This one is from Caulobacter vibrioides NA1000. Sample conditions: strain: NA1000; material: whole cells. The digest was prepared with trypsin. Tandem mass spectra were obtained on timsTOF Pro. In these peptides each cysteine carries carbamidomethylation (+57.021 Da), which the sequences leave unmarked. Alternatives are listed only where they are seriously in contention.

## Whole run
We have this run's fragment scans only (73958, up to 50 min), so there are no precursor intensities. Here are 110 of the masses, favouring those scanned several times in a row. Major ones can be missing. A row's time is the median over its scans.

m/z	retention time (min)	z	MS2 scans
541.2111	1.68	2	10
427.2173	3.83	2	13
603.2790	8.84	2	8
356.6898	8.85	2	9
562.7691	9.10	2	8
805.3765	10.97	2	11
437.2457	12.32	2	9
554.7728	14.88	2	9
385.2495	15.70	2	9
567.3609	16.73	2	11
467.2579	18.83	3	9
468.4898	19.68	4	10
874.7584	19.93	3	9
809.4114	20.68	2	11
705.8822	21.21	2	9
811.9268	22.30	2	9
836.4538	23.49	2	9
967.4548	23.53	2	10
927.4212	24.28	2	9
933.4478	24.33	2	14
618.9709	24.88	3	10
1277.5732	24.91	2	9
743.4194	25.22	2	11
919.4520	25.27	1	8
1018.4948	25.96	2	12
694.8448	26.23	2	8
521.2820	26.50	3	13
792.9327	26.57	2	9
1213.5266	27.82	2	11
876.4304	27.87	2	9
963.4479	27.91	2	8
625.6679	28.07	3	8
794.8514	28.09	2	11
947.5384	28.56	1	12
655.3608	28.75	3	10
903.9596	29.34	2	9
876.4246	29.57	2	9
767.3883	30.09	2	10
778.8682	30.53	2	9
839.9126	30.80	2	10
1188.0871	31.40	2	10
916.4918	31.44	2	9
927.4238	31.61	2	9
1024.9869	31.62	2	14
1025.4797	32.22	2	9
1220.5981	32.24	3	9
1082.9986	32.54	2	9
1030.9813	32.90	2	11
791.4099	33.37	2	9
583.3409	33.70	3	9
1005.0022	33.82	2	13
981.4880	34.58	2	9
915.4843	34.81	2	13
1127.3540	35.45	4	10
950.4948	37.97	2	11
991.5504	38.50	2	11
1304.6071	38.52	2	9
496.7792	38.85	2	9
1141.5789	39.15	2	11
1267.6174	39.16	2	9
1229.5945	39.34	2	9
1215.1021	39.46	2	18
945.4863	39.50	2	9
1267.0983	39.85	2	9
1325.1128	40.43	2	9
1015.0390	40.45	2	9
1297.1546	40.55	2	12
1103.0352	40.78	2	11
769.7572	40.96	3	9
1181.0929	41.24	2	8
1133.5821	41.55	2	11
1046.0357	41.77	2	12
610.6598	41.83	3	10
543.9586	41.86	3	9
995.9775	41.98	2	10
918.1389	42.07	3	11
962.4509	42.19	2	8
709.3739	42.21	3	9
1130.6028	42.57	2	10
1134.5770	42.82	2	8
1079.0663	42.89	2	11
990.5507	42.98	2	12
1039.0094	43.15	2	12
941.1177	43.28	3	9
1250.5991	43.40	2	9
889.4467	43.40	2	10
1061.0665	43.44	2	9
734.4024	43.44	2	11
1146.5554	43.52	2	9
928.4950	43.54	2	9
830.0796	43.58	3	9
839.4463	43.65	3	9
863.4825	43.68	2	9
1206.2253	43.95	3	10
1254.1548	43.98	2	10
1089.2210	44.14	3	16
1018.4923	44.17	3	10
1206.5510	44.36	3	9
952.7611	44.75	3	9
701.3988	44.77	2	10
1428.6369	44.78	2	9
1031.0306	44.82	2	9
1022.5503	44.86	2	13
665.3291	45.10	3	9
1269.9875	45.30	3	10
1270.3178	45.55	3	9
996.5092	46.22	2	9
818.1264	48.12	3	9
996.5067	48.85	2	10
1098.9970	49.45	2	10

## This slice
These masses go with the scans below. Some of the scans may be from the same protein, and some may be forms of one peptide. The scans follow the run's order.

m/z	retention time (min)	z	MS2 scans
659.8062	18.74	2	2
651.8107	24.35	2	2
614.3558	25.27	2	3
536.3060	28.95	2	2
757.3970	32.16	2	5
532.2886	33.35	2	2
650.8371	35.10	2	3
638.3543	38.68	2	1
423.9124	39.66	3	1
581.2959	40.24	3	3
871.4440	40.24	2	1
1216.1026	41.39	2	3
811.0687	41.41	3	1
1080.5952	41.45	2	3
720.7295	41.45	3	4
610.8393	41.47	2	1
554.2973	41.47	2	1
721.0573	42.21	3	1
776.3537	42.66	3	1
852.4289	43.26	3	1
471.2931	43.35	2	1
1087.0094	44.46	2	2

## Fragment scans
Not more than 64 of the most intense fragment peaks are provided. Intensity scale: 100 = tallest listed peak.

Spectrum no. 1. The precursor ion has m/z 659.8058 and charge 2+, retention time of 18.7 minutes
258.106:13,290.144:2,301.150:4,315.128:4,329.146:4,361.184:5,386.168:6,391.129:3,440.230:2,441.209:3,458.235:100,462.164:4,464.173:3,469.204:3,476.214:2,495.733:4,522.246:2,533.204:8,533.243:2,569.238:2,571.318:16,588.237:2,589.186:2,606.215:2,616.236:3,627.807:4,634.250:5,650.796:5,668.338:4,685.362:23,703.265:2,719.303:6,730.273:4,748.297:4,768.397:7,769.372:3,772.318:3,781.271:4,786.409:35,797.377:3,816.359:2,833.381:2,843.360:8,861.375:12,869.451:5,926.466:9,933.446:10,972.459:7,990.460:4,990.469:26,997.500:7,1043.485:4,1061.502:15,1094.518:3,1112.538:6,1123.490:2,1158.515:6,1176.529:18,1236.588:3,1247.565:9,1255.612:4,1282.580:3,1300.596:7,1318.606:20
Ranked matches: {"AADAGM[Oxidation]TNLPADR": "99%"}
From: Arginine N-succinyltransferase, beta chain (CCNA_00617, A0A0H3C7E0)
What each peak is: 258.11 -> b3, 290.14 -> y2, 301.15 -> a4, 315.13 -> ADAG internal, 329.15 -> b4, 361.18 -> y3, 386.17 -> b5, 391.13 -> DAGM[Oxidation] internal, 440.23 -> y4-18, 441.21 -> y4-17, 458.24 -> y4, 469.20 -> b6-64, 476.21 -> M[Oxidation]TNL internal, 495.73 -> y9^2, 522.25 -> y10-18^2, 533.20 -> b6, 571.32 -> y5, 616.24 -> b7-18, 627.81 -> prec-64^2, 634.25 -> b7, 650.80 -> prec-18^2, 668.34 -> y6-17, 685.36 -> y6, 730.27 -> b8-18, 748.30 -> b8, 768.40 -> y7-18, 786.41 -> y7, 797.38 -> b9-64, 833.38 -> a9, 843.36 -> b9-18, 861.38 -> b9, 869.45 -> y8-64, 926.47 -> y9-64, 933.45 -> y8, 972.46 -> y9-18, 990.47 -> y9, 997.50 -> y10-64, 1043.49 -> y10-18, 1061.50 -> y10, 1112.54 -> y11-64, 1158.52 -> y11-18, 1176.53 -> y11, 1247.57 -> y12, 1318.61 -> prec

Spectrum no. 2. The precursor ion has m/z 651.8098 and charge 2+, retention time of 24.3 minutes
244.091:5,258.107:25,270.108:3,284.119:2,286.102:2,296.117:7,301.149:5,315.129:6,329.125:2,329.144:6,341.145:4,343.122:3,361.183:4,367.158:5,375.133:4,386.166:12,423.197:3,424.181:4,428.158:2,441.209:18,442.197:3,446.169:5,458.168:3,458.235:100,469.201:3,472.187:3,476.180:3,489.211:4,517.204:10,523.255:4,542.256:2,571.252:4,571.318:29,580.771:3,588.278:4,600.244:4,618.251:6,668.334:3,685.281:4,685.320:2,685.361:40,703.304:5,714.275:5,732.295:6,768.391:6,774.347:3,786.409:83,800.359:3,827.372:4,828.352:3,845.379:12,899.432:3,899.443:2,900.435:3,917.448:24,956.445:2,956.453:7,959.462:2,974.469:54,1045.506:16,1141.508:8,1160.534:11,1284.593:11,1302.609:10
Against scan 1, this peptide measures about 15.99 Da lighter. Recurring here: that scan's b3, b4, b5, y3, y4, y5, y6 and y7. Moved by the same mass: scan 1's b6 to 517.20, b7 to 618.25, b8 to 732.30, b9 to 845.38, y8 to 917.45.
Ranked matches: {"AADAGMTNLPADR": "99%"}
From: Arginine N-succinyltransferase, beta chain (CCNA_00617, A0A0H3C7E0)
What each peak is: 244.09 -> DAG internal, 258.11 -> b3, 301.15 -> a4, 315.13 -> ADAG internal, 329.14 -> b4, 361.18 -> y3, 375.13 -> DAGM internal, 386.17 -> b5, 441.21 -> y4-17, 458.24 -> y4, 489.21 -> a6, 517.20 -> b6, 523.26 -> y10^2, 571.32 -> y5, 580.77 -> y11^2, 600.24 -> b7-18, 618.25 -> b7, 668.33 -> y6-17, 685.36 -> y6, 732.30 -> b8, 768.39 -> y7-18, 786.41 -> y7, 827.37 -> b9-18, 828.35 -> b9-17, 845.38 -> b9, 899.44 -> y8-18, 917.45 -> y8, 956.45 -> y9-18, 974.47 -> y9, 1045.51 -> y10, 1160.53 -> y11, 1302.61 -> prec

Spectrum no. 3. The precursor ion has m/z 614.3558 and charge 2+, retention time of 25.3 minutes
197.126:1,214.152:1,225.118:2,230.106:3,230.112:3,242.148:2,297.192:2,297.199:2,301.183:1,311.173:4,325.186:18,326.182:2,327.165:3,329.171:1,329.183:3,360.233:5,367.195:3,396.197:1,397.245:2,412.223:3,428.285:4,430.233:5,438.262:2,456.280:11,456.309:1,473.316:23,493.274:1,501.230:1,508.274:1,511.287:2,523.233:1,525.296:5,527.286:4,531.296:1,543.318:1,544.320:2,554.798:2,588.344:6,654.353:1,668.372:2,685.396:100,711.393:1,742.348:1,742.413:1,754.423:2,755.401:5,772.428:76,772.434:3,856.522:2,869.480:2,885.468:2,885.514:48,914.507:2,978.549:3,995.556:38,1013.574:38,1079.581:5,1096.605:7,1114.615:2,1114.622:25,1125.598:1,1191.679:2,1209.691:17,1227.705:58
Ranked matches: {"LTQLSPDLGKR": "99%"}
From: Arginine N-succinyltransferase, beta chain (CCNA_00617, A0A0H3C7E0)
What each peak is: 197.13 -> b2-18, 230.11 -> TQ internal, 242.15 -> QL internal, 311.17 -> QLS-18 internal, 325.19 -> b3-18, 329.18 -> QLS internal, 360.23 -> y3, 428.29 -> a4, 430.23 -> TQLS internal, 456.28 -> b4, 473.32 -> y4, 511.29 -> PDLGK internal, 525.30 -> b5-18, 543.32 -> b5, 588.34 -> y5, 668.37 -> y6-17, 685.40 -> y6, 754.42 -> y7-18, 755.40 -> b7, 772.43 -> y7, 885.51 -> y8, 995.56 -> y9-18, 1013.57 -> y9, 1096.61 -> y10-18, 1114.62 -> y10, 1227.71 -> prec

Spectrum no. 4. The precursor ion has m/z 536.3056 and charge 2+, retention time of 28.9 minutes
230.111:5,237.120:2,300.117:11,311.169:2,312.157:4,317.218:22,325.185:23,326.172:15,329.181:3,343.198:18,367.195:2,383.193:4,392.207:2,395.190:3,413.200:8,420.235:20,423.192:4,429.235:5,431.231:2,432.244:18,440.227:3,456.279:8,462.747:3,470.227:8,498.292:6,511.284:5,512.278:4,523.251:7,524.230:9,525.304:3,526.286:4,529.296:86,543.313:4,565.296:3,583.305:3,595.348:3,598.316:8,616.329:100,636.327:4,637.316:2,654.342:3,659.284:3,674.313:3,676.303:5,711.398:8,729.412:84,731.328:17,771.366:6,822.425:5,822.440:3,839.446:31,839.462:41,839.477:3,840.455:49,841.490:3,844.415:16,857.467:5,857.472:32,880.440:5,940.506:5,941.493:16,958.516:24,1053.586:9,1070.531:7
Against scan 3, this peptide measures about 156.10 Da lighter. Recurring here: scan 3's b4 and b5. Shifted by that mass: that scan's y4 to 317.22 (y3 here), y5 to 432.24 (y4 here), y6 to 529.30 (y5 here), y7 to 616.33 (y6 here), y8 to 729.41 (y7 here).
Ranked matches: {"LTQLSPDLGK": "99%"}
From: Arginine N-succinyltransferase, beta chain (CCNA_00617, A0A0H3C7E0)
What each peak is: 230.11 -> TQ internal, 300.12 -> SPD internal, 311.17 -> QLS-18 internal, 317.22 -> y3, 325.19 -> b3-18, 326.17 -> b3-17, 329.18 -> QLS internal, 343.20 -> b3, 383.19 -> PDLG internal, 413.20 -> LSPD internal, 420.24 -> y8-18^2, 429.24 -> y8^2, 432.24 -> y4, 456.28 -> b4, 511.28 -> y5-18, 525.30 -> b5-18, 526.29 -> b5-17, 529.30 -> y5, 543.31 -> b5, 598.32 -> y6-18, 616.33 -> y6, 711.40 -> y7-18, 729.41 -> y7, 839.46 -> y8-18, 857.47 -> y8, 940.51 -> y9-18, 941.49 -> y9-17, 958.52 -> y9

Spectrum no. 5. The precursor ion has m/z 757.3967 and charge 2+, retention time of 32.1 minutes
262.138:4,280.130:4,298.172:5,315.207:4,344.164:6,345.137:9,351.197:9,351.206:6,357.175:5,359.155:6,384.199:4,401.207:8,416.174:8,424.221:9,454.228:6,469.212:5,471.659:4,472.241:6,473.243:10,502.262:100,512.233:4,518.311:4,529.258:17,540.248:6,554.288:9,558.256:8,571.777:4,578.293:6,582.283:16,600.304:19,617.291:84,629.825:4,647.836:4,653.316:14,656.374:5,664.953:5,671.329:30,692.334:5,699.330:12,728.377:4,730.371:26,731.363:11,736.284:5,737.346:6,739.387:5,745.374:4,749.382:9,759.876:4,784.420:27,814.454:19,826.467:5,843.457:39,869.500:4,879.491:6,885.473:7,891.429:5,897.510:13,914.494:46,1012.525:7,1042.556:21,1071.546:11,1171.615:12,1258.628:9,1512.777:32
Ranked matches: {"LAASEQALIDPETR": "99%"}
From: Arginine N-succinyltransferase, beta chain (CCNA_00617, A0A0H3C7E0)
What each peak is: 359.16 -> AASE internal, 454.23 -> b5-18, 472.24 -> b5, 502.26 -> y4, 582.28 -> b6-18, 600.30 -> b6, 617.29 -> y5, 629.83 -> y11^2, 653.32 -> b7-18, 671.33 -> b7, 692.33 -> y13-17^2, 730.37 -> y6, 784.42 -> b8, 843.46 -> y7, 879.49 -> b9-18, 897.51 -> b9, 914.49 -> y8, 1012.53 -> b10, 1042.56 -> y9, 1258.63 -> y11

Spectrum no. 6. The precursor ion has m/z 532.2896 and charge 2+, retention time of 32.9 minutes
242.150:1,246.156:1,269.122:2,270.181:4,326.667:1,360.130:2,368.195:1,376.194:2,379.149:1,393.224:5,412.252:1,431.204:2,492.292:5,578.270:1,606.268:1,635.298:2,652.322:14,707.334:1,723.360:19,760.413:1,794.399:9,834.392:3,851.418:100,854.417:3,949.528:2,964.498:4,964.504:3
Ranked matches: {"VIGAACVFAR": "99%"}
From: Arginine N-succinyltransferase, beta chain (CCNA_00617, A0A0H3C7E0)
What each peak is: 242.15 -> IGA internal, 246.16 -> y2, 270.18 -> b3, 326.67 -> y5^2, 376.19 -> y3-17, 393.22 -> y3, 412.25 -> b5, 492.29 -> y4, 635.30 -> y5-17, 652.32 -> y5, 723.36 -> y6, 794.40 -> y7, 834.39 -> y8-17, 851.42 -> y8, 964.50 -> y9

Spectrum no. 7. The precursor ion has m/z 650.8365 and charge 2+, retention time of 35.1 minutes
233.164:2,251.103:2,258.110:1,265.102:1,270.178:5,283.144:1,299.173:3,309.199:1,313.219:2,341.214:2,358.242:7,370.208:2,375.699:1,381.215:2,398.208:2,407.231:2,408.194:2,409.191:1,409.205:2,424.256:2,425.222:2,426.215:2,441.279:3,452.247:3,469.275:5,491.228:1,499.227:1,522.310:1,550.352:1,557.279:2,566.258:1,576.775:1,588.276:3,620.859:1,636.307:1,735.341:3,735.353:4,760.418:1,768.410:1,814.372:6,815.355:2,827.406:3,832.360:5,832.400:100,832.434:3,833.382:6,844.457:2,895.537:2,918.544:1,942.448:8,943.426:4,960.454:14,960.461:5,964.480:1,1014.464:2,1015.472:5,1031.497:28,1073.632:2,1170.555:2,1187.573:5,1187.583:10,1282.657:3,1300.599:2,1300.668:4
Ranked matches: {"IGVAQPFYSYR": "99%"}
From: Arginine N-succinyltransferase, beta chain (CCNA_00617, A0A0H3C7E0)
What each peak is: 251.10 -> YS internal, 270.18 -> b3, 299.17 -> VAQ internal, 341.21 -> b4, 408.19 -> y3-17, 425.22 -> y3, 441.28 -> a5, 452.25 -> b5-17, 469.28 -> b5, 557.28 -> y9-17^2, 588.28 -> y4, 735.34 -> y5, 814.37 -> y6-18, 832.40 -> y6, 942.45 -> y7-18, 943.43 -> y7-17, 960.45 -> y7, 1014.46 -> y8-17, 1031.50 -> y8, 1170.56 -> y10-17, 1187.58 -> y10, 1300.67 -> prec

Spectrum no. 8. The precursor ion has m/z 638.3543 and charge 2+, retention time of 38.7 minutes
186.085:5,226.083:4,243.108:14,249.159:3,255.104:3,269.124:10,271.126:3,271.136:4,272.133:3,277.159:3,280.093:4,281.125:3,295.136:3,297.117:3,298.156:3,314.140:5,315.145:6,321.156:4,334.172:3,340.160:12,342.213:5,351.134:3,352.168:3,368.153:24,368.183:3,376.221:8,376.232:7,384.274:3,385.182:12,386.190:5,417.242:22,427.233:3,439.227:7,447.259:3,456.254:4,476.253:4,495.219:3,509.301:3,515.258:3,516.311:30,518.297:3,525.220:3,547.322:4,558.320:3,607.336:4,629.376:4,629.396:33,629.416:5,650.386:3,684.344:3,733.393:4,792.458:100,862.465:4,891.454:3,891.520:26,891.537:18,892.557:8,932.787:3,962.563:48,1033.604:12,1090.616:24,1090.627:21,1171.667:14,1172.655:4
Ranked matches: {"NAGAAVYLVLER": "99%"}
From: Arginine N-succinyltransferase, beta chain (CCNA_00617, A0A0H3C7E0)
What each peak is: 186.09 -> b2, 226.08 -> b3-17, 243.11 -> b3, 297.12 -> b4-17, 314.14 -> b4, 334.17 -> AVY internal, 368.15 -> b5-17, 376.22 -> VYL internal, 385.18 -> b5, 417.24 -> y3, 447.26 -> AVYL internal, 516.31 -> y4, 629.40 -> y5, 792.46 -> y6, 891.54 -> y7, 962.56 -> y8, 1033.60 -> y9, 1090.63 -> y10

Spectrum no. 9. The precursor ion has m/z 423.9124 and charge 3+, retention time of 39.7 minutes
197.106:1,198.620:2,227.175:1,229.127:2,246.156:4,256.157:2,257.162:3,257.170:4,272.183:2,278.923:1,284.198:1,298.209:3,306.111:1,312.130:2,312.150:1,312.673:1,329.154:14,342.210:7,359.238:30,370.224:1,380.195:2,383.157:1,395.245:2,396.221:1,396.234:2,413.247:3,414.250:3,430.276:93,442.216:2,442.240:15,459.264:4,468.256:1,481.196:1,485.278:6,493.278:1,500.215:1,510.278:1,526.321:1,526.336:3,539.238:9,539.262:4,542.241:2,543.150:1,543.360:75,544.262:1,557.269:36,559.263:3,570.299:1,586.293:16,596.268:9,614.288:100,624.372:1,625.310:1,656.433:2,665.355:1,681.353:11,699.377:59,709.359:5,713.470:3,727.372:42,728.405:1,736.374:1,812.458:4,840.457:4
Ranked matches: {"RGDLDGLLALAR": "99%"}
From: Arginine N-succinyltransferase, beta chain (CCNA_00617, A0A0H3C7E0)
What each peak is: 197.11 -> b2-17, 227.18 -> LL internal, 229.13 -> y2-17, 246.16 -> y2, 272.18 -> y5^2, 284.20 -> GLL internal, 312.13 -> b3-17, 329.15 -> b3, 342.21 -> y3-17, 359.24 -> y3, 413.25 -> y4-17, 430.28 -> y4, 442.24 -> b4, 526.34 -> y5-17, 539.26 -> b5-18, 543.36 -> y5, 557.27 -> b5, 586.29 -> a6, 614.29 -> b6, 699.38 -> a7, 709.36 -> b7-18, 713.47 -> y7, 727.37 -> b7, 812.46 -> a8, 840.46 -> b8

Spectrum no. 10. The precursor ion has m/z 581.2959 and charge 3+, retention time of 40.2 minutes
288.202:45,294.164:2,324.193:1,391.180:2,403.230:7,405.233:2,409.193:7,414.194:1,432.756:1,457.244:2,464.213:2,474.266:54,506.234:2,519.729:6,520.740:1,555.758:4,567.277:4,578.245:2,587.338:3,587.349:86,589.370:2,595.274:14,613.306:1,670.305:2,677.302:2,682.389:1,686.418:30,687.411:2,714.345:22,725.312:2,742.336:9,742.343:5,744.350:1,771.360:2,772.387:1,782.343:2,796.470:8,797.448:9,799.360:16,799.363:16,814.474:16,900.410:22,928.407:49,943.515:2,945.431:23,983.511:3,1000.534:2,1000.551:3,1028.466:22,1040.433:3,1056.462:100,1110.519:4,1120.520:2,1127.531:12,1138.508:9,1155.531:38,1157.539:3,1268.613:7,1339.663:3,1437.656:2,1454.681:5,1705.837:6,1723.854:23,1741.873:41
Ranked matches: {"HRDWFGEQVIADLR": "99%"}
From: Arginine N-succinyltransferase, beta chain (CCNA_00617, A0A0H3C7E0)
What each peak is: 288.20 -> y2, 294.16 -> b2, 391.18 -> b3-18, 403.23 -> y3, 409.19 -> b3, 457.24 -> y4-17, 474.27 -> y4, 519.73 -> b8-18^2, 567.28 -> a4, 578.25 -> b4-17, 587.35 -> y5, 595.27 -> b4, 686.42 -> y6, 714.35 -> a5, 725.31 -> b5-17, 742.34 -> b5, 782.34 -> b6-17, 796.47 -> y7-18, 797.45 -> y7-17, 799.36 -> b6, 814.47 -> y7, 900.41 -> a7, 928.41 -> b7, 943.52 -> y8, 983.51 -> y9-17, 1000.53 -> y9, 1028.47 -> a8, 1056.46 -> b8, 1127.53 -> a9, 1138.51 -> b9-17, 1155.53 -> b9, 1268.61 -> b10, 1339.66 -> b11, 1437.66 -> b12-17, 1454.68 -> b12, 1741.87 -> prec

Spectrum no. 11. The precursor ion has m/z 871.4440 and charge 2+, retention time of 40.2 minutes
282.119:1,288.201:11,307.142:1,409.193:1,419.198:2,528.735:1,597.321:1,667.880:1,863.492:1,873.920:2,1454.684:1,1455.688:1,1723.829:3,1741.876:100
The same neutral mass as scan 10, in a different charge state and at about the same time. The peaks in common include that scan's b3, b12 and y2.
Ranked matches: {"HRDWFGEQVIADLR": "60%"}
From: Arginine N-succinyltransferase, beta chain (CCNA_00617, A0A0H3C7E0), if the peptide is right
What each peak is: 288.20 -> y2, 409.19 -> b3, 528.74 -> b8^2, 1454.68 -> b12, 1455.69 -> b12 iso1, 1741.88 -> prec

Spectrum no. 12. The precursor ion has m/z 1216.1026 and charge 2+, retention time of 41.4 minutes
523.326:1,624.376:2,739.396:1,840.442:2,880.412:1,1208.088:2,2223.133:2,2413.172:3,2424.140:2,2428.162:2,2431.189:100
Ranked matches: {"APLAGLTDTPTDDALVCAGAGAAFR": "60%"}
From: Arginine N-succinyltransferase, beta chain (CCNA_00617, A0A0H3C7E0), if the peptide is right
What each peak is: 523.33 -> b6, 624.38 -> b7, 739.40 -> b8, 840.44 -> b9, 880.41 -> y9, 2431.19 -> prec

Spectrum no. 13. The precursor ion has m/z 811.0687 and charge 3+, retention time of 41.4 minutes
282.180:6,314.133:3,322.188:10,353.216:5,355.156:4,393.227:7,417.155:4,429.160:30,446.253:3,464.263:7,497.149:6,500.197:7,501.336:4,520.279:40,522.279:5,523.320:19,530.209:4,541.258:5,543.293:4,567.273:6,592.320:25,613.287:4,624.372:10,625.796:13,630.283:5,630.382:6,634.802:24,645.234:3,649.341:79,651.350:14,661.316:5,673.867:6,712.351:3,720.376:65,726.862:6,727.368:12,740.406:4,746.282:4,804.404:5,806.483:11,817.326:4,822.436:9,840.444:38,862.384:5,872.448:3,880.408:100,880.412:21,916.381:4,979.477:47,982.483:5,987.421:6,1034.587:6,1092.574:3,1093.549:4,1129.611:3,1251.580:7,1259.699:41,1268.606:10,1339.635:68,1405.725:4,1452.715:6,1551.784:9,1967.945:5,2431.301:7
Ranked matches: {"APLAGLTDTPTDDALVCAGAGAAFR": "99%"}
From: Arginine N-succinyltransferase, beta chain (CCNA_00617, A0A0H3C7E0)
What each peak is: 282.18 -> b3, 314.13 -> DTP internal, 322.19 -> y2, 353.22 -> b4, 393.23 -> y3, 429.16 -> PTDD internal, 446.25 -> y4-18, 464.26 -> y4, 500.20 -> PTDDA internal, 523.32 -> b6, 592.32 -> y6, 624.37 -> b7, 649.34 -> y7, 720.38 -> y8, 822.44 -> b9-18, 840.44 -> b9, 880.41 -> y9, 979.48 -> y10, 1092.57 -> y11, 1268.61 -> b13, 1339.64 -> b14, 1452.72 -> b15, 1551.78 -> b16, 1967.95 -> b21

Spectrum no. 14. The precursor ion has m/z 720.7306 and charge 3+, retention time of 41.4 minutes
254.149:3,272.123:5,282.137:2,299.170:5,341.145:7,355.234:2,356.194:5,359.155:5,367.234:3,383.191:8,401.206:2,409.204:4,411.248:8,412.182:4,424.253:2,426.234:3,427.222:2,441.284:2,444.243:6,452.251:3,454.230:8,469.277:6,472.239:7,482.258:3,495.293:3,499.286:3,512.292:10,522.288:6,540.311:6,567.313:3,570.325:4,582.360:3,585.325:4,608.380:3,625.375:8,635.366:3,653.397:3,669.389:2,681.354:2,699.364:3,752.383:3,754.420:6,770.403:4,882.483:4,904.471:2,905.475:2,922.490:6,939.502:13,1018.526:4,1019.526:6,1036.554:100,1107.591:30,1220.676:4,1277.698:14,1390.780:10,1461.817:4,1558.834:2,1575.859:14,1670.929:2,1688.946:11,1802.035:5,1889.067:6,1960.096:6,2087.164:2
Ranked matches: {"AEASLINALGLAPGQEITHVR": "99%"}
From: Arginine N-succinyltransferase, beta chain (CCNA_00617, A0A0H3C7E0)
What each peak is: 272.12 -> b3, 299.17 -> INA internal, 341.15 -> b4-18, 355.23 -> ALGL internal, 356.19 -> NALG internal, 359.16 -> b4, 401.21 -> EASL internal, 411.25 -> y3, 412.18 -> PGQE internal, 444.24 -> a5, 454.23 -> b5-18, 472.24 -> b5, 512.29 -> y4, 567.31 -> b6-18, 585.33 -> b6, 625.38 -> y5, 681.35 -> b7-18, 699.36 -> b7, 754.42 -> y6, 770.40 -> b8, 882.48 -> y7, 922.49 -> b10-18, 939.50 -> y8, 1019.53 -> y9-17, 1036.55 -> y9, 1107.59 -> y10, 1220.68 -> y11, 1277.70 -> y12, 1390.78 -> y13, 1461.82 -> y14, 1558.83 -> y15-17, 1575.86 -> y15, 1670.93 -> y16-18, 1688.95 -> y16, 1802.04 -> y17, 1889.07 -> y18, 1960.10 -> y19

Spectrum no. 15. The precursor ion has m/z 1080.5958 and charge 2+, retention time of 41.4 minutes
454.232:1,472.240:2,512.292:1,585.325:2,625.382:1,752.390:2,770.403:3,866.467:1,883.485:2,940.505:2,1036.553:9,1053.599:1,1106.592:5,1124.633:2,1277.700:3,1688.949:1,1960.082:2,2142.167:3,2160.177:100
The same neutral mass as scan 14, at another charge and at about the same time. Shared peaks include scan 14's b6, b8, y4, y5, y9, y12, y16 and y19.
Ranked matches: {"AEASLINALGLAPGQEITHVR": "99%"}
From: Arginine N-succinyltransferase, beta chain (CCNA_00617, A0A0H3C7E0)
What each peak is: 454.23 -> b5-18, 472.24 -> b5, 512.29 -> y4, 585.33 -> b6, 625.38 -> y5, 752.39 -> b8-18, 770.40 -> b8, 866.47 -> b9-17, 883.49 -> b9, 940.51 -> b10, 1036.55 -> y9, 1053.60 -> b11, 1124.63 -> b12, 1277.70 -> y12, 1688.95 -> y16, 1960.08 -> y19, 2160.18 -> prec

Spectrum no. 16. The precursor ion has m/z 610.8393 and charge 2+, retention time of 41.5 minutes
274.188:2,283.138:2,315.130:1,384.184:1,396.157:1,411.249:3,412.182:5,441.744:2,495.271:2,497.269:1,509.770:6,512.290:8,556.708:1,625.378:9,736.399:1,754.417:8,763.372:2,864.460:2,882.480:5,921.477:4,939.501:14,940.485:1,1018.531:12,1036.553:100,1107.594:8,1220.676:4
Against scan 14, this peptide measures about 939.51 Da lighter. Recurring here: scan 14's y3, y4, y5, y6, y7, y8, y9 and y10.
Ranked matches: {"LAPGQEITHVR": "99%"}
From: Arginine N-succinyltransferase, beta chain (CCNA_00617, A0A0H3C7E0)
What each peak is: 274.19 -> y2, 315.13 -> GQE internal, 411.25 -> y3, 412.18 -> PGQE internal, 441.74 -> y7^2, 495.27 -> y4-17, 509.77 -> y9-18^2, 512.29 -> y4, 625.38 -> y5, 754.42 -> y6, 882.48 -> y7, 939.50 -> y8, 1036.55 -> y9, 1107.59 -> y10, 1220.68 -> prec

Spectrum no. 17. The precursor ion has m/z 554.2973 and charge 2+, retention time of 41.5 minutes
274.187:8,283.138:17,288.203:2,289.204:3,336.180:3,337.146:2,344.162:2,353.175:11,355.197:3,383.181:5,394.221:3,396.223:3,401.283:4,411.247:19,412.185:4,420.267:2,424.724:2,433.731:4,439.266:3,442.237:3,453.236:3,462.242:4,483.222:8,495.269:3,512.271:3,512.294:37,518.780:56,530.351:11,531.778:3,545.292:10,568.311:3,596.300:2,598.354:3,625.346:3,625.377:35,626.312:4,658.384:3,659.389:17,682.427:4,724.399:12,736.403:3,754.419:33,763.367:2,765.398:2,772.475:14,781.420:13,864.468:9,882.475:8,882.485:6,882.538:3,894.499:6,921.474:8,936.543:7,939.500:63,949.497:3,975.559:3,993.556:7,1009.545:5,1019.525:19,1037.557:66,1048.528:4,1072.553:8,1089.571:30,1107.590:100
Against scan 16, this peptide measures about 113.08 Da lighter. Shared peaks include that scan's y2, y3, y4, y5, y6, y7 and y8.
Ranked matches: {"APGQEITHVR": "99%"}
From: Arginine N-succinyltransferase, beta chain (CCNA_00617, A0A0H3C7E0)
What each peak is: 274.19 -> y2, 283.14 -> PGQ internal, 337.15 -> b4-17, 394.22 -> y3-17, 411.25 -> y3, 412.19 -> PGQE internal, 483.22 -> b5, 495.27 -> y4-17, 512.29 -> y4, 518.78 -> y9^2, 545.29 -> prec-18^2, 568.31 -> a6, 596.30 -> b6, 625.38 -> y5, 626.31 -> PGQEIT internal, 736.40 -> y6-18, 754.42 -> y6, 864.47 -> y7-18, 882.48 -> y7, 939.50 -> y8, 1019.53 -> y9-17, 1107.59 -> prec

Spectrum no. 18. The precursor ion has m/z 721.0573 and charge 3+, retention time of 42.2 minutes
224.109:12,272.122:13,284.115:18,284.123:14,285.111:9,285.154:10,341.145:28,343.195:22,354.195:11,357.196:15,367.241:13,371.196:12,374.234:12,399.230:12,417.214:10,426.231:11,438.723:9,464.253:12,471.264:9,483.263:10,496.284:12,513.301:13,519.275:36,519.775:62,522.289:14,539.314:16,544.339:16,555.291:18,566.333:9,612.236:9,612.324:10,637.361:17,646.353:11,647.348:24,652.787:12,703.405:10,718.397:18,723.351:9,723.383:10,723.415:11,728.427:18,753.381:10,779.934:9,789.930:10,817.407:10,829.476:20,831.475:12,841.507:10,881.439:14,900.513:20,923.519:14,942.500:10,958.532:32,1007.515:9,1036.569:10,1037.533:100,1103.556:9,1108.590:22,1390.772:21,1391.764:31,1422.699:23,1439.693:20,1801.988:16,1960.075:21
Relative to scan 14, the neutral mass is about 0.98 Da heavier. The peaks in common include that scan's b3. Moved by the same mass: that scan's y9 to 1037.53, y10 to 1108.59, y13 to 1391.76.
Ranked matches: {"AEASLINALGLAPGQ[Deamidated]EITHVR": "50%"}
From: Arginine N-succinyltransferase, beta chain (CCNA_00617, A0A0H3C7E0), if the peptide is right
What each peak is: 272.12 -> b3, 284.12 -> PGQ[Deamidated] internal, 341.15 -> b4-18, 519.28 -> y9^2, 723.38 -> y14-17^2, 753.38 -> b8-17, 779.93 -> y15-18^2, 1036.57 -> b11-17, 1037.53 -> y9, 1108.59 -> y10, 1391.76 -> y13

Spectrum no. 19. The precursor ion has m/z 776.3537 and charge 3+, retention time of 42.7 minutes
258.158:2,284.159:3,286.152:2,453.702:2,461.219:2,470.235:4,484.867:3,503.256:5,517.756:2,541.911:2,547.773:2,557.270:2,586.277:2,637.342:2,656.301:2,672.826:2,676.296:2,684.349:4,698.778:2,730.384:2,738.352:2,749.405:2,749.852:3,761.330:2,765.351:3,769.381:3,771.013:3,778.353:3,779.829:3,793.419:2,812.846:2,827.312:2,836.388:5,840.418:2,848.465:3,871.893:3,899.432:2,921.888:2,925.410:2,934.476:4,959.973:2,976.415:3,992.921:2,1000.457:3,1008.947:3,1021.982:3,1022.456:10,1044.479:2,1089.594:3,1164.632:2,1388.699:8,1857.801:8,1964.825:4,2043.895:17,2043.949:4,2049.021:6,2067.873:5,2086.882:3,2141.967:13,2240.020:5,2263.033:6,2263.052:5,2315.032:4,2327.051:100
Ranked matches: {"SPVWDALGAHFYAM[Oxidation]DFAAADR": "99%"}
From: Arginine N-succinyltransferase, beta chain (CCNA_00617, A0A0H3C7E0)
What each peak is: 284.16 -> b3, 470.24 -> b4, 503.26 -> y5, 517.76 -> b10^2, 656.30 -> b6, 672.83 -> b12^2, 765.35 -> y7, 769.38 -> b7, 779.83 -> y14^2, 836.39 -> y15^2, 871.89 -> y16^2, 1022.46 -> y18^2, 1857.80 -> y17, 2043.90 -> y18, 2240.02 -> y20, 2327.05 -> prec

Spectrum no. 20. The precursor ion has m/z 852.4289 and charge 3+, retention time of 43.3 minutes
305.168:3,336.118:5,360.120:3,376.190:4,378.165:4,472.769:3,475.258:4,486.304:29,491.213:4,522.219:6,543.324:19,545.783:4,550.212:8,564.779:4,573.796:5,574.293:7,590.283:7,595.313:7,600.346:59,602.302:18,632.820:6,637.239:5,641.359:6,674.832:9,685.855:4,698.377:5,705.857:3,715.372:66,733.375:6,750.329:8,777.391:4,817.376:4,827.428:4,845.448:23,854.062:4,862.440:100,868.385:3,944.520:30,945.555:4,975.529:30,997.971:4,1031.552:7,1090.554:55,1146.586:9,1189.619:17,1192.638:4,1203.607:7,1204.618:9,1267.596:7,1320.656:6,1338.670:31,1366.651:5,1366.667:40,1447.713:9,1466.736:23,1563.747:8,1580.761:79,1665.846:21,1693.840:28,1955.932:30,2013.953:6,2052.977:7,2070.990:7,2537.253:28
Ranked matches: {"LLREEGFVSDGYVDIFDGGPTLR": "99%"}
From: Arginine N-succinyltransferase, beta chain (CCNA_00617, A0A0H3C7E0)
What each peak is: 336.12 -> DGY internal, 376.19 -> DIF internal, 378.17 -> YVD internal, 472.77 -> b8^2, 475.26 -> VDIF internal, 486.30 -> y4, 491.21 -> DIFD internal, 543.32 -> y5, 545.78 -> y10^2, 564.78 -> b10-18^2, 573.80 -> b10^2, 595.31 -> y11^2, 600.35 -> y6, 602.30 -> b11^2, 641.36 -> b5, 674.83 -> b12-18^2, 698.38 -> b6, 715.37 -> y7, 733.38 -> b13^2, 827.43 -> b7-18, 845.45 -> b7, 862.44 -> y8, 944.52 -> b8, 975.53 -> y9, 997.97 -> b18-18^2, 1031.55 -> b9, 1090.55 -> y10, 1146.59 -> b10, 1189.62 -> y11, 1203.61 -> b11, 1204.62 -> b11 iso1, 1338.67 -> a12, 1366.67 -> b12, 1447.71 -> b13-18, 1563.75 -> b14-17, 1580.76 -> b14, 1665.85 -> a15, 1693.84 -> b15, 1955.93 -> b17, 2052.98 -> b19-17

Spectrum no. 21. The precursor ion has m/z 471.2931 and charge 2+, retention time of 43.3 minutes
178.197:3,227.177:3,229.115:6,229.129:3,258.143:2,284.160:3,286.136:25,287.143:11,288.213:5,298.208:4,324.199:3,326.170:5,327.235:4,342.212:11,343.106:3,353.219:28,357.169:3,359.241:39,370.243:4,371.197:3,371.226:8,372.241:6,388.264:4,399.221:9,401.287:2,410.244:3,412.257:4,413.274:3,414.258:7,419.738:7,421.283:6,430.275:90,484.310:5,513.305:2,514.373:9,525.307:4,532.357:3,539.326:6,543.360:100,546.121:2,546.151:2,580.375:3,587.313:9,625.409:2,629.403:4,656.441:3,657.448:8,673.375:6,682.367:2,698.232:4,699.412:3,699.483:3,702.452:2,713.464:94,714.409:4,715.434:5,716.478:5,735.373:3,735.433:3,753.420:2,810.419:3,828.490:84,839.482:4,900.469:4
Against scan 9, the neutral mass is about 328.14 Da lighter. The peaks in common include that scan's y3, y4, y5 and y7. Moved by the same mass: scan 9's b6 to 286.14 (b3 here), b7 to 399.22 (b4 here).
Ranked matches: {"LDGLLALAR": "99%"}
From: Arginine N-succinyltransferase, beta chain (CCNA_00617, A0A0H3C7E0)
What each peak is: 229.12 -> b2, 229.13 -> y2-17, 258.14 -> a3, 286.14 -> b3, 342.21 -> y3-17, 359.24 -> y3, 371.23 -> a4, 399.22 -> b4, 430.28 -> y4, 543.36 -> y5, 656.44 -> y6, 713.46 -> y7, 828.49 -> y8

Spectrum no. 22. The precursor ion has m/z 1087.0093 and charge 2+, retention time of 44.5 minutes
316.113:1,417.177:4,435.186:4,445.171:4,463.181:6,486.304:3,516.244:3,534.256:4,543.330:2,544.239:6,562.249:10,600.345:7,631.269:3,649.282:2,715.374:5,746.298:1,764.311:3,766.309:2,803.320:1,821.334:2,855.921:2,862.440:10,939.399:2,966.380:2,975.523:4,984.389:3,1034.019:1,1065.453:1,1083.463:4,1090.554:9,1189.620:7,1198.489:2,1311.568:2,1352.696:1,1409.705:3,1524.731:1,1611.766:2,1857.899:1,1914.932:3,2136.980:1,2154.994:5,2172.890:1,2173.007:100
Compared with scan 20, the neutral mass is about 382.26 Da lighter. Shared peaks include that scan's y4, y5, y6, y7, y8, y9, y10 and y11. Moved by the same mass: scan 20's b6 to 316.11 (b3 here), b7 to 463.18 (b4 here), b8 to 562.25 (b5 here), b9 to 649.28 (b6 here), b10 to 764.31 (b7 here).
Ranked matches: {"EEGFVSDGYVDIFDGGPTLR": "99%"}
From: Arginine N-succinyltransferase, beta chain (CCNA_00617, A0A0H3C7E0)
What each peak is: 316.11 -> b3, 435.19 -> a4, 445.17 -> b4-18, 463.18 -> b4, 486.30 -> y4, 534.26 -> a5, 543.33 -> y5, 544.24 -> b5-18, 562.25 -> b5, 600.35 -> y6, 631.27 -> b6-18, 649.28 -> b6, 715.37 -> y7, 746.30 -> b7-18, 764.31 -> b7, 803.32 -> b8-18, 821.33 -> b8, 855.92 -> y16^2, 862.44 -> y8, 966.38 -> b9-18, 975.52 -> y9, 984.39 -> b9, 1065.45 -> b10-18, 1083.46 -> b10, 1090.55 -> y10, 1189.62 -> y11, 1198.49 -> b11, 1311.57 -> b12, 1352.70 -> y12, 1409.71 -> y13, 1524.73 -> y14, 1611.77 -> y15, 1857.90 -> y17, 1914.93 -> y18, 2173.01 -> prec

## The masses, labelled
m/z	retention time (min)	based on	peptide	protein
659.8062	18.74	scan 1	AADAGM[Oxidation]TNLPADR	Arginine N-succinyltransferase, beta chain (A0A0H3C7E0)
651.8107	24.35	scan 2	AADAGMTNLPADR	Arginine N-succinyltransferase, beta chain (A0A0H3C7E0)
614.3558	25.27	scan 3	LTQLSPDLGKR	Arginine N-succinyltransferase, beta chain (A0A0H3C7E0)
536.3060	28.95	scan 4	LTQLSPDLGK	Arginine N-succinyltransferase, beta chain (A0A0H3C7E0)
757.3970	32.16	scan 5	LAASEQALIDPETR	Arginine N-succinyltransferase, beta chain (A0A0H3C7E0)
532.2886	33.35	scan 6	VIGAACVFAR	Arginine N-succinyltransferase, beta chain (A0A0H3C7E0)
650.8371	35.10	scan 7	IGVAQPFYSYR	Arginine N-succinyltransferase, beta chain (A0A0H3C7E0)
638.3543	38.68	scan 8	NAGAAVYLVLER	Arginine N-succinyltransferase, beta chain (A0A0H3C7E0)
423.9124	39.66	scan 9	RGDLDGLLALAR	Arginine N-succinyltransferase, beta chain (A0A0H3C7E0)
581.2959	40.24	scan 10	HRDWFGEQVIADLR	Arginine N-succinyltransferase, beta chain (A0A0H3C7E0)
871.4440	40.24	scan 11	HRDWFGEQVIADLR (uncertain)	Arginine N-succinyltransferase, beta chain (A0A0H3C7E0), if the peptide is right
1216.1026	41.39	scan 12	APLAGLTDTPTDDALVCAGAGAAFR (uncertain)	Arginine N-succinyltransferase, beta chain (A0A0H3C7E0), if the peptide is right
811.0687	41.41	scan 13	APLAGLTDTPTDDALVCAGAGAAFR	Arginine N-succinyltransferase, beta chain (A0A0H3C7E0)
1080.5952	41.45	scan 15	AEASLINALGLAPGQEITHVR	Arginine N-succinyltransferase, beta chain (A0A0H3C7E0)
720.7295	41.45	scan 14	AEASLINALGLAPGQEITHVR	Arginine N-succinyltransferase, beta chain (A0A0H3C7E0)
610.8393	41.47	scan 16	LAPGQEITHVR	Arginine N-succinyltransferase, beta chain (A0A0H3C7E0)
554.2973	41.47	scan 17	APGQEITHVR	Arginine N-succinyltransferase, beta chain (A0A0H3C7E0)
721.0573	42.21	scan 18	AEASLINALGLAPGQ[Deamidated]EITHVR (uncertain)	Arginine N-succinyltransferase, beta chain (A0A0H3C7E0), if the peptide is right
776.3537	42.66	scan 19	SPVWDALGAHFYAM[Oxidation]DFAAADR	Arginine N-succinyltransferase, beta chain (A0A0H3C7E0)
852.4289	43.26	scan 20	LLREEGFVSDGYVDIFDGGPTLR	Arginine N-succinyltransferase, beta chain (A0A0H3C7E0)
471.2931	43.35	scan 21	LDGLLALAR	Arginine N-succinyltransferase, beta chain (A0A0H3C7E0)
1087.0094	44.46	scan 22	EEGFVSDGYVDIFDGGPTLR	Arginine N-succinyltransferase, beta chain (A0A0H3C7E0)

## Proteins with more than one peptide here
- Scans 1, 2, 3, 4, 5, 6, 7, 8, 9, 10, 13, 14, 15, 16, 17, 19, 20, 21 and 22: 17 peptides of Arginine N-succinyltransferase, beta chain (CCNA_00617, A0A0H3C7E0). These scans cover residues 22-46, 53-78, 82-102, 106-116, 163-176, 185-205, 250-272, 287-311 and 326-346 of its 347 residues. Scans 11, 12 and 18 may belong here too.